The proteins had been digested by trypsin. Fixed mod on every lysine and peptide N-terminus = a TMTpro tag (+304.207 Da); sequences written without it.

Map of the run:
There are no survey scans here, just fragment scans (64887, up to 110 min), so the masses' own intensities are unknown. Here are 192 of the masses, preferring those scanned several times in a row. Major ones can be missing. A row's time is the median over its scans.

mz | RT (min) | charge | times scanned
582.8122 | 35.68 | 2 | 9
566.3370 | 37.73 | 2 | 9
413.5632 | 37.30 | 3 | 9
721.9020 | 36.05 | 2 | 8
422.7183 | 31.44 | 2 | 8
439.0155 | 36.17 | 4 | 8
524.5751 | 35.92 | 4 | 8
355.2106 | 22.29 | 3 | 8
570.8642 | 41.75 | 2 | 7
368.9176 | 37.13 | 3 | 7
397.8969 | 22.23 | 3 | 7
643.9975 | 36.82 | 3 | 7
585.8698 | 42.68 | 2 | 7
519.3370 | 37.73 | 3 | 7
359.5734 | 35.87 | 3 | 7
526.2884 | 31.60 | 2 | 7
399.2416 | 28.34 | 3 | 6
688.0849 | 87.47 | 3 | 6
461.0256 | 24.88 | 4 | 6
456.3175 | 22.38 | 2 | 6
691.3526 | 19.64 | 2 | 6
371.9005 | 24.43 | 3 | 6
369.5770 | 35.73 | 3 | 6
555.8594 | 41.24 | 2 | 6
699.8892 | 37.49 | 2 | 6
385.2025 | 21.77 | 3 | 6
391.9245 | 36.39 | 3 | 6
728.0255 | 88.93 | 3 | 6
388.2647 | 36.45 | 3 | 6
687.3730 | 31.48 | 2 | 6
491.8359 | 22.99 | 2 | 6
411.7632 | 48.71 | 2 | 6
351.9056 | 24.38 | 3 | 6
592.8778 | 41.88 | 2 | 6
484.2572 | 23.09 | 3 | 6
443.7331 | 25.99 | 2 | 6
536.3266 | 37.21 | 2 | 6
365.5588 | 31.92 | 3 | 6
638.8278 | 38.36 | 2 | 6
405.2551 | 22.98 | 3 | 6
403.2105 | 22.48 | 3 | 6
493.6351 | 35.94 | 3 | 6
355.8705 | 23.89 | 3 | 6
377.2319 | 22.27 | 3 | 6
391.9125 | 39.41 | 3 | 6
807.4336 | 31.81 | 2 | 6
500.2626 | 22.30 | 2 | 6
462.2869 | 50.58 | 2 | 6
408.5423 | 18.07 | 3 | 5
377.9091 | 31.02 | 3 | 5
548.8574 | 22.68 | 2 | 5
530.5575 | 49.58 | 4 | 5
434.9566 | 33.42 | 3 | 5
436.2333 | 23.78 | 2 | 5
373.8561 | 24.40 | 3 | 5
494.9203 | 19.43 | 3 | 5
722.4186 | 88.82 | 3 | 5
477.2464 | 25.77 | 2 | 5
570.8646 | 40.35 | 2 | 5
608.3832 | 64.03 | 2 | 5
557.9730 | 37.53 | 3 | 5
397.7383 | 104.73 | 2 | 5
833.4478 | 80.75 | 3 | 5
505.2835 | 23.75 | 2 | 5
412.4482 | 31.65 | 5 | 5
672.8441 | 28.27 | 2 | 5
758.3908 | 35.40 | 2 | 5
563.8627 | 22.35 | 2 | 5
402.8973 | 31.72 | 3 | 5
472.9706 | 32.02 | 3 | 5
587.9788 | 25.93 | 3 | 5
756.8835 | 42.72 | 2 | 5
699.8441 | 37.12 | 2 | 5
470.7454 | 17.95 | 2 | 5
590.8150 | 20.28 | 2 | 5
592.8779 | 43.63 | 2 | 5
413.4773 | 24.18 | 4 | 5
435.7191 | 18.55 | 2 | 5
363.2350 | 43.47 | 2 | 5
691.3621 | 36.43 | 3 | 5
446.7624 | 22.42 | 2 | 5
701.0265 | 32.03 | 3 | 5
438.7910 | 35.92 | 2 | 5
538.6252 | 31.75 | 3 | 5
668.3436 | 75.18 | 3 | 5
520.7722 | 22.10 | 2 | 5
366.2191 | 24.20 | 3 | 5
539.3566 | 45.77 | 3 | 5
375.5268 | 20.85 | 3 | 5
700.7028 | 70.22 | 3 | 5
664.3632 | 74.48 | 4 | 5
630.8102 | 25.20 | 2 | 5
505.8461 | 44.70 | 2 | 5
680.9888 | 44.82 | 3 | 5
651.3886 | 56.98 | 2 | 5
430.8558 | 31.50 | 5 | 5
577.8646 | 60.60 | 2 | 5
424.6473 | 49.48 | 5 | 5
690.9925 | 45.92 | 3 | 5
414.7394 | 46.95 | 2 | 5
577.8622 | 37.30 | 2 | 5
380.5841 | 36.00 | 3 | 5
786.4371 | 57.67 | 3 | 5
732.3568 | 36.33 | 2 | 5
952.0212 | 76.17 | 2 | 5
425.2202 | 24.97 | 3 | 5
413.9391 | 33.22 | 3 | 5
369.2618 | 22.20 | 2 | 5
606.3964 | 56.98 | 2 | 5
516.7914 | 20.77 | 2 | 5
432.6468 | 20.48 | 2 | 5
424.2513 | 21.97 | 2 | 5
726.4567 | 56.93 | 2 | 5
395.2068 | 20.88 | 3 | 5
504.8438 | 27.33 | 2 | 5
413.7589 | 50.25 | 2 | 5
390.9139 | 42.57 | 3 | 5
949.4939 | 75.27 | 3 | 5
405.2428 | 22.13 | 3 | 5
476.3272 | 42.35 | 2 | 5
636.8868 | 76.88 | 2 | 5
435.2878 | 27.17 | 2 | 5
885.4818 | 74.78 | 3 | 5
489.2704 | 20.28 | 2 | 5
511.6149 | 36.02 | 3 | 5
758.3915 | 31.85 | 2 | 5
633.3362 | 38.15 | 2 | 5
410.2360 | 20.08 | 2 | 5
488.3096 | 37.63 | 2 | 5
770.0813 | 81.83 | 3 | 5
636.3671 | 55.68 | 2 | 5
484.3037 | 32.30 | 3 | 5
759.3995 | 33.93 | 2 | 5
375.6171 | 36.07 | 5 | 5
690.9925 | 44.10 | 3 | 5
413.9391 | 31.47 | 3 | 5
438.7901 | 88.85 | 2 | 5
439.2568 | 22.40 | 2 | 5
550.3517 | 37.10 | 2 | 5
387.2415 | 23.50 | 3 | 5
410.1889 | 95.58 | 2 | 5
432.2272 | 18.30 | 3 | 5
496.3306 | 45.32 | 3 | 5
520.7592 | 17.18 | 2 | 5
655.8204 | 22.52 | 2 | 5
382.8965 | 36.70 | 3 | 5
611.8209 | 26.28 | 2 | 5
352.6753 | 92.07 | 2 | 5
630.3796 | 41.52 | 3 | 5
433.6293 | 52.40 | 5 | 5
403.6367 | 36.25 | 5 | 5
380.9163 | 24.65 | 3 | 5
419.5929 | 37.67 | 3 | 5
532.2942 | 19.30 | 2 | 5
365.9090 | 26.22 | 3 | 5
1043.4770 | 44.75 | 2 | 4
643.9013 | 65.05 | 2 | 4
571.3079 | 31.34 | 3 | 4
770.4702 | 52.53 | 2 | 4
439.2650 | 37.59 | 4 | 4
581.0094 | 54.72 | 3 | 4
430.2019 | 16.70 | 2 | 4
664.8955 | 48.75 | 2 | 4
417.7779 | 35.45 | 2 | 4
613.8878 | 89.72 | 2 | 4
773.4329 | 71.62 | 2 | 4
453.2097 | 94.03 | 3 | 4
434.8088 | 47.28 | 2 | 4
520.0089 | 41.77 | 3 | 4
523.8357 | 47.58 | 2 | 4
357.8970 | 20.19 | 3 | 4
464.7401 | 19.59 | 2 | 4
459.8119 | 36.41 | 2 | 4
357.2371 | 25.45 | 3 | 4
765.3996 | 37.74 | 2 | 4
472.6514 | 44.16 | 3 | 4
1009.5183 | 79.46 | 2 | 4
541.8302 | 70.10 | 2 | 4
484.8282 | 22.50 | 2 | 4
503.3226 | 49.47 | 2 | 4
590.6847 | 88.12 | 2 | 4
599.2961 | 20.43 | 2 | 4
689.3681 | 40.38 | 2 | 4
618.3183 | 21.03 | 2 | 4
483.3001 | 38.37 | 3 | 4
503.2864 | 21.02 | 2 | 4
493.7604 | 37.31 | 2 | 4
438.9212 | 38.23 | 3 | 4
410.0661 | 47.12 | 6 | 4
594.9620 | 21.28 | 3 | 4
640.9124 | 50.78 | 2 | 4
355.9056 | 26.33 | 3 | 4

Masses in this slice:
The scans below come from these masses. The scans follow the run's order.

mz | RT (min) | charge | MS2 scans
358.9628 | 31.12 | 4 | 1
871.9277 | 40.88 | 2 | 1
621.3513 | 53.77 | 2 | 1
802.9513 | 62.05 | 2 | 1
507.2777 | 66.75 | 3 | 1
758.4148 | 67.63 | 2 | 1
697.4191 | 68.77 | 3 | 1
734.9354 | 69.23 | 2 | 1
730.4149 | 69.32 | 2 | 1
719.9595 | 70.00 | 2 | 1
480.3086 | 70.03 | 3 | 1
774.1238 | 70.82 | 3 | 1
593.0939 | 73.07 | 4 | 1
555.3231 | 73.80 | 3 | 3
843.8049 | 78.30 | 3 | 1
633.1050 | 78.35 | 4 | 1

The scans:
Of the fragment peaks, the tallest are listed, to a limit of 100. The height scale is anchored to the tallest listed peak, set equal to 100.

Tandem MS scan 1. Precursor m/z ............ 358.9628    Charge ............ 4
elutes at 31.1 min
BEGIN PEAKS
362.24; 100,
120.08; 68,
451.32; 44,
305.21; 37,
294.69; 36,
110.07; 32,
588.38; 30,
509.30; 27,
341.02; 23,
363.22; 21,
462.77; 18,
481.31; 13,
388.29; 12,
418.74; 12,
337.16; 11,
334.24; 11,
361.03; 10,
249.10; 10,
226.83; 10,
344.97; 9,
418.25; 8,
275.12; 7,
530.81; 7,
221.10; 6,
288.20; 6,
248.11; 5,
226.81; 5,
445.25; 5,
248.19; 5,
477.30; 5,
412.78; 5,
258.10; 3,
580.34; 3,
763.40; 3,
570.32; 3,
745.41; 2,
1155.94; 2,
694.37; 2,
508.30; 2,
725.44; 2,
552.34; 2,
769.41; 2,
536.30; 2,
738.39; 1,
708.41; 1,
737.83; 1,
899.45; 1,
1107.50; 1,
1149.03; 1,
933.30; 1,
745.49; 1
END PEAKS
Peptide: GFAQHHK
Match probability: 99%
Annotation: b1 (362.24), imm. F (120.08), y1 (451.32), whole tag (305.21), y2²⁺ (294.69), imm. H (110.07), y2 (588.38), b2 (509.30), y3²⁺ (363.22), y5²⁺ (462.77), a2 (481.31), y4-NH3²⁺ (418.74), internal AQH (337.16), a1 (334.24), internal HH (275.12), b3 (580.34), y3 (725.44), a3 (552.34), y6²⁺ (536.30)

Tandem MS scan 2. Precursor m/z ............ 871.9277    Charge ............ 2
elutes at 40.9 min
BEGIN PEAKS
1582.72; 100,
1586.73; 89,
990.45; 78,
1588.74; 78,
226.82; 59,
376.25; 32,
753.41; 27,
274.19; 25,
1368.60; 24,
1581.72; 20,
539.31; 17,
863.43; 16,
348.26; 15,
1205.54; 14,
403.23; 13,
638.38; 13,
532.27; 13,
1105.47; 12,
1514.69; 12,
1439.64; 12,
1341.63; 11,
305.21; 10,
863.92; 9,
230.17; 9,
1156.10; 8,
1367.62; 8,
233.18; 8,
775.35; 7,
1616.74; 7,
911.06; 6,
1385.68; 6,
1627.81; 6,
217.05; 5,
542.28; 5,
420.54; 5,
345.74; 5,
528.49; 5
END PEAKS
Peptide: AYVDSQNEEEVR
Match probability: 99%
Annotation: y8 (990.45), b1 (376.25), b4 (753.41), y2 (274.19), b2 (539.31), a1 (348.26), y3 (403.23), b3 (638.38), y4 (532.27), y9 (1105.47), whole tag (305.21), y6 (775.35)

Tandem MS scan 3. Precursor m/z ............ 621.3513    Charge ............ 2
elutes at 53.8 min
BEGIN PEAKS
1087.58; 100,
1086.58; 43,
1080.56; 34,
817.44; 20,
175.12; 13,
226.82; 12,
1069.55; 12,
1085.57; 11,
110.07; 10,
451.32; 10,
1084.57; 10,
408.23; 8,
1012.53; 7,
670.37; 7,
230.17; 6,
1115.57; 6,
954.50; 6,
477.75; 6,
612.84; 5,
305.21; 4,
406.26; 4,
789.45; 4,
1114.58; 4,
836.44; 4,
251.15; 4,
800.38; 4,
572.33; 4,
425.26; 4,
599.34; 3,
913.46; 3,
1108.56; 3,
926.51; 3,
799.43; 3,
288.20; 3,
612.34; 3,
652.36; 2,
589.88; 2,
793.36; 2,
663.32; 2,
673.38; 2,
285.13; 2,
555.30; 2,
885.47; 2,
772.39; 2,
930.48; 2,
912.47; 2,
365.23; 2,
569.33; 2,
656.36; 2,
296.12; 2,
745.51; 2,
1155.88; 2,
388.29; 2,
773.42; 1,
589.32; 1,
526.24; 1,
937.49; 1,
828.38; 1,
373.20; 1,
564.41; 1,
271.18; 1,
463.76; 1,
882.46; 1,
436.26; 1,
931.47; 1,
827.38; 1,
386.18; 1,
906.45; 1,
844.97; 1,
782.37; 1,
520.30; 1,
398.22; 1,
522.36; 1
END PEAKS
Peptide: TYTFHLR
Match probability: 99%
Annotation: b4 (817.44), y1 (175.12), imm. H (110.07), y3-NH3 (408.23), b3 (670.37), b5 (954.50), b5²⁺ (477.75), precursor-NH3²⁺ (612.84), whole tag (305.21), b1 (406.26), a4 (789.45), y6 (836.44), y4 (572.33), y3 (425.26), a5 (926.51), b4-H2O (799.43), y2 (288.20), precursor-H2O²⁺ (612.34), b3-H2O (652.36), y5 (673.38), y4-NH3 (555.30), b2 (569.33), y5-NH3 (656.36), y2-NH3 (271.18), internal TFH (386.18), internal FHL (398.22)

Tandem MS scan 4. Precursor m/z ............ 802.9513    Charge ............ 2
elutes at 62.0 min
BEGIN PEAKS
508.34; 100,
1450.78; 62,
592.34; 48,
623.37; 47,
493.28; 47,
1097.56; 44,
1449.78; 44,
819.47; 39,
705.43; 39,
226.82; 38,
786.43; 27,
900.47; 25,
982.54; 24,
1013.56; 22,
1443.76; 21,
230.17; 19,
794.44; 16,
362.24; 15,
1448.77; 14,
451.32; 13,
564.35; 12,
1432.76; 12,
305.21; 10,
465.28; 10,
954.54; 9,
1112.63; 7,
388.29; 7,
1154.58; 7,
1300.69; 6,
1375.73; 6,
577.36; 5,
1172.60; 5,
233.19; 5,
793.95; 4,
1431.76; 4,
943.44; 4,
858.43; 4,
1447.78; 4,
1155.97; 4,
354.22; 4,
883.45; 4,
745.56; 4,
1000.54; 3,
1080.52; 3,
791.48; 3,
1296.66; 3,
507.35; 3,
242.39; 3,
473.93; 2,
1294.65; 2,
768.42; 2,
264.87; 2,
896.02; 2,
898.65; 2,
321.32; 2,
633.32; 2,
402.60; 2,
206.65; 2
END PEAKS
Peptide: GMVLNYN(+0.98)GK
Match probability: 99%
Annotation: y2 (508.34), b3 (592.34), y3 (623.37), b2 (493.28), b7 (1097.56), b5 (819.47), b4 (705.43), y4 (786.43), y5 (900.47), b6 (982.54), y6 (1013.56), precursor-NH3²⁺ (794.44), b1 (362.24), y1 (451.32), a3 (564.35), whole tag (305.21), a2 (465.28), a6 (954.54), y7 (1112.63), b8 (1154.58), precursor-H2O²⁺ (793.95), y5-NH3 (883.45), a5 (791.48), y4-H2O (768.42)

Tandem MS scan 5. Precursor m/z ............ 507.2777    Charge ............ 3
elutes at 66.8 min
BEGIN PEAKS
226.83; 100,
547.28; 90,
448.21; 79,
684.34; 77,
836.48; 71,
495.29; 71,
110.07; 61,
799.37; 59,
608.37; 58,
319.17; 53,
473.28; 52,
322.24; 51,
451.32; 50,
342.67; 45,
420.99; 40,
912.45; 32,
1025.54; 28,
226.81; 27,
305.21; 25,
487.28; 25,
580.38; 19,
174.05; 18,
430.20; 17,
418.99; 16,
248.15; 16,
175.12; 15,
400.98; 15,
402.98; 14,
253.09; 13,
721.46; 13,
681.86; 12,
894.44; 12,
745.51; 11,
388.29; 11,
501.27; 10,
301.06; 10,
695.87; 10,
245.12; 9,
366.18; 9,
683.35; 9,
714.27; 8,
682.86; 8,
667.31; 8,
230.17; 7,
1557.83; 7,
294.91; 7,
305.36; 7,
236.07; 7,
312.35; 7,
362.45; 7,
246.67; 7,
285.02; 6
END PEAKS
Peptide: W(+3.99)ILDHVEGSR
Match probability: 90%
Annotation: y5 (547.28), y4 (448.21), y6 (684.34), b4 (836.48), b1 (495.29), imm. H (110.07), y7 (799.37), b2 (608.37), y3 (319.17), y6²⁺ (342.67), y8 (912.45), y9 (1025.54), whole tag (305.21), b5²⁺ (487.28), a2 (580.38), y4-H2O (430.20), y1 (175.12), internal DH (253.09), b3 (721.46), y8-H2O (894.44), precursor-H2O³⁺ (501.27), y2-NH3 (245.12), internal LDH (366.18), y6-NH3 (667.31)

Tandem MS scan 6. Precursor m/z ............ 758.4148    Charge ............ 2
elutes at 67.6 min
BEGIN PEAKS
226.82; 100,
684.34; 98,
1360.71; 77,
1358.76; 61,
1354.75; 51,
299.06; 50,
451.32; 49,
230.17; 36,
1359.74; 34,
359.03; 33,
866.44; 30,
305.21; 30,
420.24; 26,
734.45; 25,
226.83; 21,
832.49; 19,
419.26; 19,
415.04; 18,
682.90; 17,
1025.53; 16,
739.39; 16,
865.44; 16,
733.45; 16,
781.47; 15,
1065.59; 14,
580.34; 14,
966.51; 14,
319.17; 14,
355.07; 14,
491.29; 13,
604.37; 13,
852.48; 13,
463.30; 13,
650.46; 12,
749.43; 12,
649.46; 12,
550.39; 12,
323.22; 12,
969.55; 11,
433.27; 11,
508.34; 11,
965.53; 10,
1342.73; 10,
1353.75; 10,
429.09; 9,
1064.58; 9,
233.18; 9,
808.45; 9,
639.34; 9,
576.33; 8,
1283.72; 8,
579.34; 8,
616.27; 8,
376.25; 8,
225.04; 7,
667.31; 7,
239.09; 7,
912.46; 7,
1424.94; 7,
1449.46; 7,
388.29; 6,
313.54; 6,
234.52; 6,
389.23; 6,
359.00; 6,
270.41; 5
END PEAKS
Relative to scan 5, the neutral mass is about 4.00 Da lighter. Recurring here: scan 5's y3, y6, y8 and y9. Shifted by that mass: scan 5's b1 to 491.29, b2 to 604.37, b4 to 832.49.
Peptide: WILDHVEGSR
Match probability: 99%
Annotation: y6 (684.34), whole tag (305.21), b4 (832.49), y9 (1025.53), y3 (319.17), b1 (491.29), b2 (604.37), a1 (463.30), b5 (969.55), y6-NH3 (667.31), y8 (912.46)

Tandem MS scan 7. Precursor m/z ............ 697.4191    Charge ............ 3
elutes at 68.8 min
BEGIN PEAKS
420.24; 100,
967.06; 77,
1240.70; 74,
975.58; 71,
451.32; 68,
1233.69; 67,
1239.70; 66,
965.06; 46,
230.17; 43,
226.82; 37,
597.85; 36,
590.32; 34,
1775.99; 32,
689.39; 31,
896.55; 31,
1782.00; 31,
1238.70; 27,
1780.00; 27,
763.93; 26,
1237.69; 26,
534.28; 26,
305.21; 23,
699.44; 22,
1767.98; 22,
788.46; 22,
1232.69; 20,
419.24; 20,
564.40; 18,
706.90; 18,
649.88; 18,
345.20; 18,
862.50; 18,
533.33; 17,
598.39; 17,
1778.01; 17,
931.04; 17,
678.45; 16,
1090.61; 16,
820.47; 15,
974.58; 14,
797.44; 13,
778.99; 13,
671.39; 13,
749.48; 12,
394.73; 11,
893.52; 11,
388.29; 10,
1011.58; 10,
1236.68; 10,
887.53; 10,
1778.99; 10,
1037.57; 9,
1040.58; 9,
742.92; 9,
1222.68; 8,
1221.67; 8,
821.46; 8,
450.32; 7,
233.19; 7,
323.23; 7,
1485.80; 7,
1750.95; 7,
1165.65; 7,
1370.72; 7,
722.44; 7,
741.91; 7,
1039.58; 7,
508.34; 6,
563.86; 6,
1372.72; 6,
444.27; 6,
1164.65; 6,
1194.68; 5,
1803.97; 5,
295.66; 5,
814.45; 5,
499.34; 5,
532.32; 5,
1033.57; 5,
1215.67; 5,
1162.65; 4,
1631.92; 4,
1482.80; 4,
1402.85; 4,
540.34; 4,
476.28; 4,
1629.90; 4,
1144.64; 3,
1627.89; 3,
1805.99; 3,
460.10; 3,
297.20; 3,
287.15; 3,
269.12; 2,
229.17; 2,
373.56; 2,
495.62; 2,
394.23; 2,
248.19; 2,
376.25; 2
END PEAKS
Peptide: GGDIKDFANLK
Match probability: 99%
Annotation: y1 (451.32), b6²⁺ (597.85), y5 (896.55), b9²⁺ (763.93), b3 (534.28), whole tag (305.21), y2 (564.40), b8²⁺ (706.90), y3 (678.45), b10²⁺ (820.47), y8²⁺ (778.99), b7²⁺ (671.39), y4 (749.48), y6 (1011.58), y7²⁺ (722.44), b5²⁺ (540.34)

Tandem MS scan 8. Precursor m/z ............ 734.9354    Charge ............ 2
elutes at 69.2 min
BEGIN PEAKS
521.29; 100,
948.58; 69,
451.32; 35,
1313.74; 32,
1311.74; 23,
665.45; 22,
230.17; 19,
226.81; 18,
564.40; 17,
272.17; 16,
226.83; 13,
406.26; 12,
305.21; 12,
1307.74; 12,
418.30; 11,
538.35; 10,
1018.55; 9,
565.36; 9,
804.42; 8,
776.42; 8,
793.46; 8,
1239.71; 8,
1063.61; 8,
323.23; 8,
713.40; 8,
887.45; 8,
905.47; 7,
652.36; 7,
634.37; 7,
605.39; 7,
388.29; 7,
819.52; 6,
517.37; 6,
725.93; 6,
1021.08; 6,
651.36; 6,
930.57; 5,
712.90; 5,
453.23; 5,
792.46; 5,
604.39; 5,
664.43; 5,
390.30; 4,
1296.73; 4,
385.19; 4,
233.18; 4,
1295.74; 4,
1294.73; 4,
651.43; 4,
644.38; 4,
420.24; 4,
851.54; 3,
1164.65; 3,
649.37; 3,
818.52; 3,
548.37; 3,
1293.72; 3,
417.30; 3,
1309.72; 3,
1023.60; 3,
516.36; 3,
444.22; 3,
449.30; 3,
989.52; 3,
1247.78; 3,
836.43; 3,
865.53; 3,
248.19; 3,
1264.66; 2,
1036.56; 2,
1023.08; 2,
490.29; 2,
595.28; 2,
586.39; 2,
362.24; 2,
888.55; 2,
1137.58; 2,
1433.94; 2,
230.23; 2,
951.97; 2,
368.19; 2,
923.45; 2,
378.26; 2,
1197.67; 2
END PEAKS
Peptide: TDPWTLK
Match probability: 99%
Annotation: b2 (521.29), y5 (948.58), y1 (451.32), y3 (665.45), y2 (564.40), b1 (406.26), whole tag (305.21), b6 (1018.55), b4 (804.42), a4 (776.42), y6 (1063.61), b5-H2O (887.45), b5 (905.47), precursor-H2O²⁺ (725.93), y5-H2O (930.57), internal PWT (385.19), y4 (851.54), a1 (378.26)

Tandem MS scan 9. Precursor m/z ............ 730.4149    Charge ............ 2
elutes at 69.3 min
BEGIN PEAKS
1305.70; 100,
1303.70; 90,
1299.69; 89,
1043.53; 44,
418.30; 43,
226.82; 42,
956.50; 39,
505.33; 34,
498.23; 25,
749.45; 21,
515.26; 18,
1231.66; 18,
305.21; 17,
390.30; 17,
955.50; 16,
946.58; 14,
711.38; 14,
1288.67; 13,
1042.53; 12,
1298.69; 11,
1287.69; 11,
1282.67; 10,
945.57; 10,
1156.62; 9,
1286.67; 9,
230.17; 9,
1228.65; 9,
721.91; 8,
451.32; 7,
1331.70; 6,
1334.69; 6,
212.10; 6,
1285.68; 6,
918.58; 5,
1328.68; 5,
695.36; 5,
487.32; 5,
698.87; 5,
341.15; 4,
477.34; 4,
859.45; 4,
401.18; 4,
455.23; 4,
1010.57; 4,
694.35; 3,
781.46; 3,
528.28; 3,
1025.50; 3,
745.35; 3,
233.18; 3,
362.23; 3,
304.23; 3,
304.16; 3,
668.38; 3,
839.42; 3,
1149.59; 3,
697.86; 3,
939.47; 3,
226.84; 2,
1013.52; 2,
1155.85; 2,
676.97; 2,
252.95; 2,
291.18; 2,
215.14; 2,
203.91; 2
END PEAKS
Peptide: LSPFPVPNER
Match probability: 99%
Annotation: b1 (418.30), b2 (505.33), y4-NH3 (498.23), b4 (749.45), y4 (515.26), whole tag (305.21), a1 (390.30), y8 (955.50), y6 (711.38), y9 (1042.53), b6 (945.57), precursor-NH3²⁺ (721.91), b2-H2O (487.32), internal PNE (341.15), a2 (477.34), y3-NH3 (401.18), y6-NH3 (694.35), y9-NH3 (1025.50), y2 (304.16)

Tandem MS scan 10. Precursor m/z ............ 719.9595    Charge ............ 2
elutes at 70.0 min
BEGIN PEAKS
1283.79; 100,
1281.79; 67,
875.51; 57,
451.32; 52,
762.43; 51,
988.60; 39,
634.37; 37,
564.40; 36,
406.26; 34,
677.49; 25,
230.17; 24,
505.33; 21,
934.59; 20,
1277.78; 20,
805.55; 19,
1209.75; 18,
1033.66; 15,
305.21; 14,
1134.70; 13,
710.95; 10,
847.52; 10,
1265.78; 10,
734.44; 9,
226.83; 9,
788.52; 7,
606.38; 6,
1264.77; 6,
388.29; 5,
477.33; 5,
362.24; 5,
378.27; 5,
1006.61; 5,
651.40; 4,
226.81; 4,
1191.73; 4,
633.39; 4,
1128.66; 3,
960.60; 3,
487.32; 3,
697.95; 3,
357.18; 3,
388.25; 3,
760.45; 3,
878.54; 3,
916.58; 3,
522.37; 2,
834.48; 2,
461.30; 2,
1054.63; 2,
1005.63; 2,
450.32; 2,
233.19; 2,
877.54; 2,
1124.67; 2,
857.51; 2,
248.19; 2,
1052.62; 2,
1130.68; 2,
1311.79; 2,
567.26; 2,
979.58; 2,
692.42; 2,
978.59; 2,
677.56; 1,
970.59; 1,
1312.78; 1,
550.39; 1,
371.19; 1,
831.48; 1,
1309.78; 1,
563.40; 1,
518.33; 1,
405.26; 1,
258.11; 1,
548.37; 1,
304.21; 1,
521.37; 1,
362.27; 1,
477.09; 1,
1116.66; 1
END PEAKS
Peptide: TVEQLLK
Match probability: 99%
Annotation: b5 (875.51), y1 (451.32), b4 (762.43), b6 (988.60), b3 (634.37), y2 (564.40), b1 (406.26), y3 (677.49), b2 (505.33), y5 (934.59), y4 (805.55), y6 (1033.66), whole tag (305.21), precursor-H2O²⁺ (710.95), a5 (847.52), a4 (734.44), y4-NH3 (788.52), a3 (606.38), a2 (477.33), a1 (378.27), a6 (960.60), b2-H2O (487.32), internal VEQ (357.18), y5-H2O (916.58), b5-H2O (857.51), b6-H2O (970.59), internal EQL (371.19), internal EQ (258.11)

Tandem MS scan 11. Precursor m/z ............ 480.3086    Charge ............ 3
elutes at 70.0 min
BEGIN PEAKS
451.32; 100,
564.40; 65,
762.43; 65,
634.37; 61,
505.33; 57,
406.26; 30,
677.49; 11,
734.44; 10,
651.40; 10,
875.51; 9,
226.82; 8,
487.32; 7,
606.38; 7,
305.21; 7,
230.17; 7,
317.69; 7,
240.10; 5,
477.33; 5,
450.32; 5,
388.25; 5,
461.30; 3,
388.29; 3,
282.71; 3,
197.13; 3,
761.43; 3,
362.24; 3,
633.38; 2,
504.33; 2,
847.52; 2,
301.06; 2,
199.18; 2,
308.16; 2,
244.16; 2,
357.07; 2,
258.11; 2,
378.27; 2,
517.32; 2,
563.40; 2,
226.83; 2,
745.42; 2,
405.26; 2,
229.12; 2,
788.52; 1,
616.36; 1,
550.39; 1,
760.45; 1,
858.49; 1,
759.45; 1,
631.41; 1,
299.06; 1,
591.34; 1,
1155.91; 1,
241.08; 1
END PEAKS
Same neutral mass as scan 10, at another charge and at about the same time. The peaks in common include that scan's b1, b2, b3, b4, b5, y1, y2 and y3.
Peptide: TVEQLLK
Match probability: 98%
Annotation: y1 (451.32), y2 (564.40), b4 (762.43), b3 (634.37), b2 (505.33), b1 (406.26), y3 (677.49), a4 (734.44), b5 (875.51), b2-H2O (487.32), a3 (606.38), whole tag (305.21), internal EQ-H2O (240.10), a2 (477.33), y2²⁺ (282.71), a5 (847.52), internal EQ (258.11), a1 (378.27), internal VE (229.12), y4-NH3 (788.52), b3-H2O (616.36), b5-NH3 (858.49)

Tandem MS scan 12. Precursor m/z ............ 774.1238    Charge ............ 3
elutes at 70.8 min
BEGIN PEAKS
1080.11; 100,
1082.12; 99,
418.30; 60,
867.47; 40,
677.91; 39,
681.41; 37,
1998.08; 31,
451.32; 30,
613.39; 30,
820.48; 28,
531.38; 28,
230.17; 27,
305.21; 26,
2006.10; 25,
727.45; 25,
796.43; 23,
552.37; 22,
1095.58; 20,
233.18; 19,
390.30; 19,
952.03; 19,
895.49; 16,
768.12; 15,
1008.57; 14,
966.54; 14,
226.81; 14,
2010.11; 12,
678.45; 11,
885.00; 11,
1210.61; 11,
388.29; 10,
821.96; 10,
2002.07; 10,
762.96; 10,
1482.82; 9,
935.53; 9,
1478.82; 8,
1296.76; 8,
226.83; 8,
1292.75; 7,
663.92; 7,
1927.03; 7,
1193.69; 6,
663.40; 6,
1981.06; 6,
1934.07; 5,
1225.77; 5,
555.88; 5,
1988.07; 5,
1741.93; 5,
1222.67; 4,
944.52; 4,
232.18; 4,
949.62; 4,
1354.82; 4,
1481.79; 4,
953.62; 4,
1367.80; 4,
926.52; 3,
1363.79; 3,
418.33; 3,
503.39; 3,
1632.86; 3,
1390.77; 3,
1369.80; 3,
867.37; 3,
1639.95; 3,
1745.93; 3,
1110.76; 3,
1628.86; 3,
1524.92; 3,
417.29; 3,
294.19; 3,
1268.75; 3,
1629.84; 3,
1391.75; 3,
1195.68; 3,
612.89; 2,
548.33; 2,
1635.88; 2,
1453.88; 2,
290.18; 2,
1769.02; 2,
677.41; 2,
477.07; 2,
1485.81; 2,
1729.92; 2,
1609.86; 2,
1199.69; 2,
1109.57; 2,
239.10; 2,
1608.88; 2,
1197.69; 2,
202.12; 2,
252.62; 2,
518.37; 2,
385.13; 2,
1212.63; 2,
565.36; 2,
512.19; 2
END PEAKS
Peptide: IIFKDEVADETK
Match probability: 99%
Annotation: b1 (418.30), y5 (867.47), b6²⁺ (677.91), y3 (681.41), y1 (451.32), b5²⁺ (613.39), b9²⁺ (820.48), b2 (531.38), whole tag (305.21), b7²⁺ (727.45), y4 (796.43), y2 (552.37), y7 (1095.58), a1 (390.30), y11²⁺ (952.03), y10²⁺ (895.49), precursor-H2O³⁺ (768.12), y6 (966.54), b3 (678.45), b10²⁺ (885.00), y8 (1210.61), y9²⁺ (821.96), b8²⁺ (762.96), b11²⁺ (935.53), y3-H2O (663.40), b5 (1225.77), b4²⁺ (555.88), b6 (1354.82), b11-H2O²⁺ (926.52), a2 (503.39), b9 (1639.95), b4 (1110.76), b8 (1524.92), internal KD (548.33), b7 (1453.88)

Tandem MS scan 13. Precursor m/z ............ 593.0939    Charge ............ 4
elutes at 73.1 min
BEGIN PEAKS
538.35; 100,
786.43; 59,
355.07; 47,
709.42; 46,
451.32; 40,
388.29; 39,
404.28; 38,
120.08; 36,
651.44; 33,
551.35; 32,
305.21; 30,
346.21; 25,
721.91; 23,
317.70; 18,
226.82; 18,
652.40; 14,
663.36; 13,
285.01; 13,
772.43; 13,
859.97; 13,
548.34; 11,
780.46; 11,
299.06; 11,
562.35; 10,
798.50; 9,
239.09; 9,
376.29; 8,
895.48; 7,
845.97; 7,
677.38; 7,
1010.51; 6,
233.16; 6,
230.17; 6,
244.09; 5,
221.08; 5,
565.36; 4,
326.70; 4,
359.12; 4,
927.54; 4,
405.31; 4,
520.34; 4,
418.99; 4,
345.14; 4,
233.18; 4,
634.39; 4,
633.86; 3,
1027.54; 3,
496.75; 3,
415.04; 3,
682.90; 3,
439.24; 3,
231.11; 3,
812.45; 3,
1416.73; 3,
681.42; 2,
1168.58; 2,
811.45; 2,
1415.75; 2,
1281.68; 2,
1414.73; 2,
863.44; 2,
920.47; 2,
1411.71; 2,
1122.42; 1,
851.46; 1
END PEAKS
Peptide: VFTGADDKEFLSK
Match probability: 99%
Annotation: y2 (538.35), b9²⁺ (786.43), b4 (709.42), y1 (451.32), b1 (404.28), imm. F (120.08), y3 (651.44), b2 (551.35), whole tag (305.21), b8²⁺ (721.91), b3 (652.40), internal DDK (663.36), b10²⁺ (859.97), internal DK (548.34), b5 (780.46), internal KE (562.35), y4 (798.50), a1 (376.29), b6 (895.48), internal DKE (677.38), b7 (1010.51), internal GAD (244.09), internal GADD (359.12), y5 (927.54), y2-H2O (520.34), internal TGAD (345.14), b3-H2O (634.39), a4 (681.42)

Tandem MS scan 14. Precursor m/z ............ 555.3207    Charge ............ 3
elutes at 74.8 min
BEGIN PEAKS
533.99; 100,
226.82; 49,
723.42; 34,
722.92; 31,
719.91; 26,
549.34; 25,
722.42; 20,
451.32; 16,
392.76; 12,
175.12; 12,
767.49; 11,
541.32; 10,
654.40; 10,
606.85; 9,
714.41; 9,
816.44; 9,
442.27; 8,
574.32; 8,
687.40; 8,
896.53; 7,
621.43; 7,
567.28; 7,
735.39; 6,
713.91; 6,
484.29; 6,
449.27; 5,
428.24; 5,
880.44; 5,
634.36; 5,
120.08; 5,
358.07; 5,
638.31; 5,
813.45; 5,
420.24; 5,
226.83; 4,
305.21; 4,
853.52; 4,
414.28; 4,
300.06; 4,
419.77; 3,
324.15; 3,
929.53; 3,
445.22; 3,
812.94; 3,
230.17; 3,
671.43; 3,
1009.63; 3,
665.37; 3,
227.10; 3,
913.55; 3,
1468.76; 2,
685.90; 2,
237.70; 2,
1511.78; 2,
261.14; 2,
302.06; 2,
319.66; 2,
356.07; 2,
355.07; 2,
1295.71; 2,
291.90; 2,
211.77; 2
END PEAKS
Peptide: M(+15.99)DALELLINRR
Match probability: 99%
Annotation: precursor-CH4SO³⁺ (533.99), y9²⁺ (549.34), y6²⁺ (392.76), y1 (175.12), y6-NH3 (767.49), y4-NH3 (541.32), y5-NH3 (654.40), y10²⁺ (606.85), b5-CH4SO (816.44), b3-CH4SO (574.32), b4-CH4SO (687.40), y7-NH3 (896.53), b2 (567.28), y3-NH3 (428.24), b5 (880.44), b3 (638.31), whole tag (305.21), b6-CH4SO (929.53), y5 (671.43), y7 (913.55)

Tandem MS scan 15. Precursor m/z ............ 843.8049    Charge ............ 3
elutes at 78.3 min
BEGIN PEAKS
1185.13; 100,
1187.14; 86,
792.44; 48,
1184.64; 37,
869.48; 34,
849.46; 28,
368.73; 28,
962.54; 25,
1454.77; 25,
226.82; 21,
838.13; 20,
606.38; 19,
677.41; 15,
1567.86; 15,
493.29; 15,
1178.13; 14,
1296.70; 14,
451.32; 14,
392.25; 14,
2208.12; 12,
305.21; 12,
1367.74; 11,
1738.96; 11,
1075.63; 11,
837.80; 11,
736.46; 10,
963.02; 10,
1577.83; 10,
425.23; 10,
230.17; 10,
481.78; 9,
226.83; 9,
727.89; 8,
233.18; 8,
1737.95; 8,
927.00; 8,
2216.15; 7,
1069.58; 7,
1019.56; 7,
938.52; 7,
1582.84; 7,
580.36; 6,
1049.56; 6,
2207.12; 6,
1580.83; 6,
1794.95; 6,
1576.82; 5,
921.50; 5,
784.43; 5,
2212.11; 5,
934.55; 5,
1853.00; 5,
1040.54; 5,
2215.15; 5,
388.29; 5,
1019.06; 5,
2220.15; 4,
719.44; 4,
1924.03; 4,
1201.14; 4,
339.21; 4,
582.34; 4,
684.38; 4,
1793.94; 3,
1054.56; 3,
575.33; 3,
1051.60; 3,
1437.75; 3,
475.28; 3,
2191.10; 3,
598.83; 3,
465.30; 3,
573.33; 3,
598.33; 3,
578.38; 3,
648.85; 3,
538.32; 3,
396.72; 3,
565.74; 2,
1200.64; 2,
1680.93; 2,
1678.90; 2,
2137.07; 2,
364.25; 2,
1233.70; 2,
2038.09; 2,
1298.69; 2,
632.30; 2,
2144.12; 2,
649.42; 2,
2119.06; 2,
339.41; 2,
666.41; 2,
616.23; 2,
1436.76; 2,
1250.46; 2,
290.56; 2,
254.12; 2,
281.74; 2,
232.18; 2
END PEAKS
Peptide: STLADGLLSATGSLSDREK
Match probability: 99%
Annotation: b5 (792.44), y14²⁺ (869.48), b6 (849.46), y3²⁺ (368.73), b7 (962.54), y11 (1454.77), precursor-NH3³⁺ (838.13), b3 (606.38), b4 (677.41), y12 (1567.86), b2 (493.29), y9 (1296.70), y1 (451.32), b1 (392.25), whole tag (305.21), y10 (1367.74), y14 M+1 (1738.96), b8 (1075.63), precursor-H2O³⁺ (837.80), y3 (736.46), y11²⁺ (727.89), y14 (1737.95), y15²⁺ (927.00), y18²⁺ (1069.58), y17²⁺ M+1 (1019.56), y5 (938.52), y2 (580.36), b16 M+1 (1794.95), y5-NH3 (921.50), y12²⁺ (784.43), a7 (934.55), y15 (1853.00), y17²⁺ (1019.06), y3-NH3 (719.44), y16 (1924.03), y10²⁺ (684.38), b16 (1793.94), y6 (1051.60), y11-NH3 (1437.75), b2-H2O (475.28), y8²⁺ M+1 (598.83), a2 (465.30), y8²⁺ (598.33), a3 (578.38), y9²⁺ (648.85), y13 (1680.93), b15 (1678.90), a1 (364.25), b10 (1233.70), a4 (649.42), y11-H2O (1436.76)

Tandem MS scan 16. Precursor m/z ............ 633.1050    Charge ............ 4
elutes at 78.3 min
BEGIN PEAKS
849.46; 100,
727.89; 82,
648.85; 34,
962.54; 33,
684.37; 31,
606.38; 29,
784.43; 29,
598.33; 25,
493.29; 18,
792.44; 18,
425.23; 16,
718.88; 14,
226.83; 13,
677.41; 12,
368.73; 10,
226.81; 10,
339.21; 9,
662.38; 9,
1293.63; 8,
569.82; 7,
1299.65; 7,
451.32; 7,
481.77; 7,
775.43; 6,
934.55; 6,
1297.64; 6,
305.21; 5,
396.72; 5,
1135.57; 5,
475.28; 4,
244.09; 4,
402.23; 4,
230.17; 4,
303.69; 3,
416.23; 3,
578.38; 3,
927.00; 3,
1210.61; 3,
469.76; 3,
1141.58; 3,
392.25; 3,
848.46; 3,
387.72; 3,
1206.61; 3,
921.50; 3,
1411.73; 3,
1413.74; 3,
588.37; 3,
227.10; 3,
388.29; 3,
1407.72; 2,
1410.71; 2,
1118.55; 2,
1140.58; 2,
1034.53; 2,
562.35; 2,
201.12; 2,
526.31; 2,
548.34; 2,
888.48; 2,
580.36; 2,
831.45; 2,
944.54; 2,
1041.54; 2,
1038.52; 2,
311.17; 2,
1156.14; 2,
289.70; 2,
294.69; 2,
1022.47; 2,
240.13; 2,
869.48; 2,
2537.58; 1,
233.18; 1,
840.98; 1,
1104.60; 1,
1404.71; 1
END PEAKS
The same neutral mass as scan 15, in a different charge state and at about the same time. Shared peaks include that scan's y3²⁺, y8²⁺, y9²⁺, y10²⁺, y11²⁺, y12²⁺, y14²⁺ and y15²⁺.
Peptide: STLADGLLSATGSLSDREK
Match probability: 99%
Annotation: b6 (849.46), y11²⁺ (727.89), y9²⁺ (648.85), b7 (962.54), y10²⁺ (684.37), b3 (606.38), y12²⁺ (784.43), y8²⁺ (598.33), b2 (493.29), b5 (792.44), y11-H2O²⁺ (718.88), b4 (677.41), y3²⁺ (368.73), y7²⁺ (569.82), y1 (451.32), y12-H2O²⁺ (775.43), a7 (934.55), whole tag (305.21), b2-H2O (475.28), internal ADG (244.09), a3 (578.38), y15²⁺ (927.00), y5²⁺ (469.76), b1 (392.25), y5-NH3 (921.50), b3-H2O (588.37), y2-H2O (562.35), internal LS (201.12), y6²⁺ (526.31), y2 (580.36), b6-H2O (831.45), b7-H2O (944.54), y14²⁺ (869.48), y13²⁺ (840.98)

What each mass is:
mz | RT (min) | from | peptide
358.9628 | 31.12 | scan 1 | GFAQHHK
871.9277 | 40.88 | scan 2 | AYVDSQNEEEVR
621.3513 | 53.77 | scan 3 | TYTFHLR
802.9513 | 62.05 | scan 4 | GMVLNYN(+0.98)GK
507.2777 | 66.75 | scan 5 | W(+3.99)ILDHVEGSR
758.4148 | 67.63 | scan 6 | WILDHVEGSR
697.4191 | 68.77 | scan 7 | GGDIKDFANLK
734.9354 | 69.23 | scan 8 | TDPWTLK
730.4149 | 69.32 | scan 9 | LSPFPVPNER
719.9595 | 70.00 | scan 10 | TVEQLLK
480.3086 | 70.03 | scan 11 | TVEQLLK
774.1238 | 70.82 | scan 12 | IIFKDEVADETK
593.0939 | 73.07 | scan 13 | VFTGADDKEFLSK
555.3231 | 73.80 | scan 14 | M(+15.99)DALELLINRR
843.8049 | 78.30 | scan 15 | STLADGLLSATGSLSDREK
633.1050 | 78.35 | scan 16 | STLADGLLSATGSLSDREK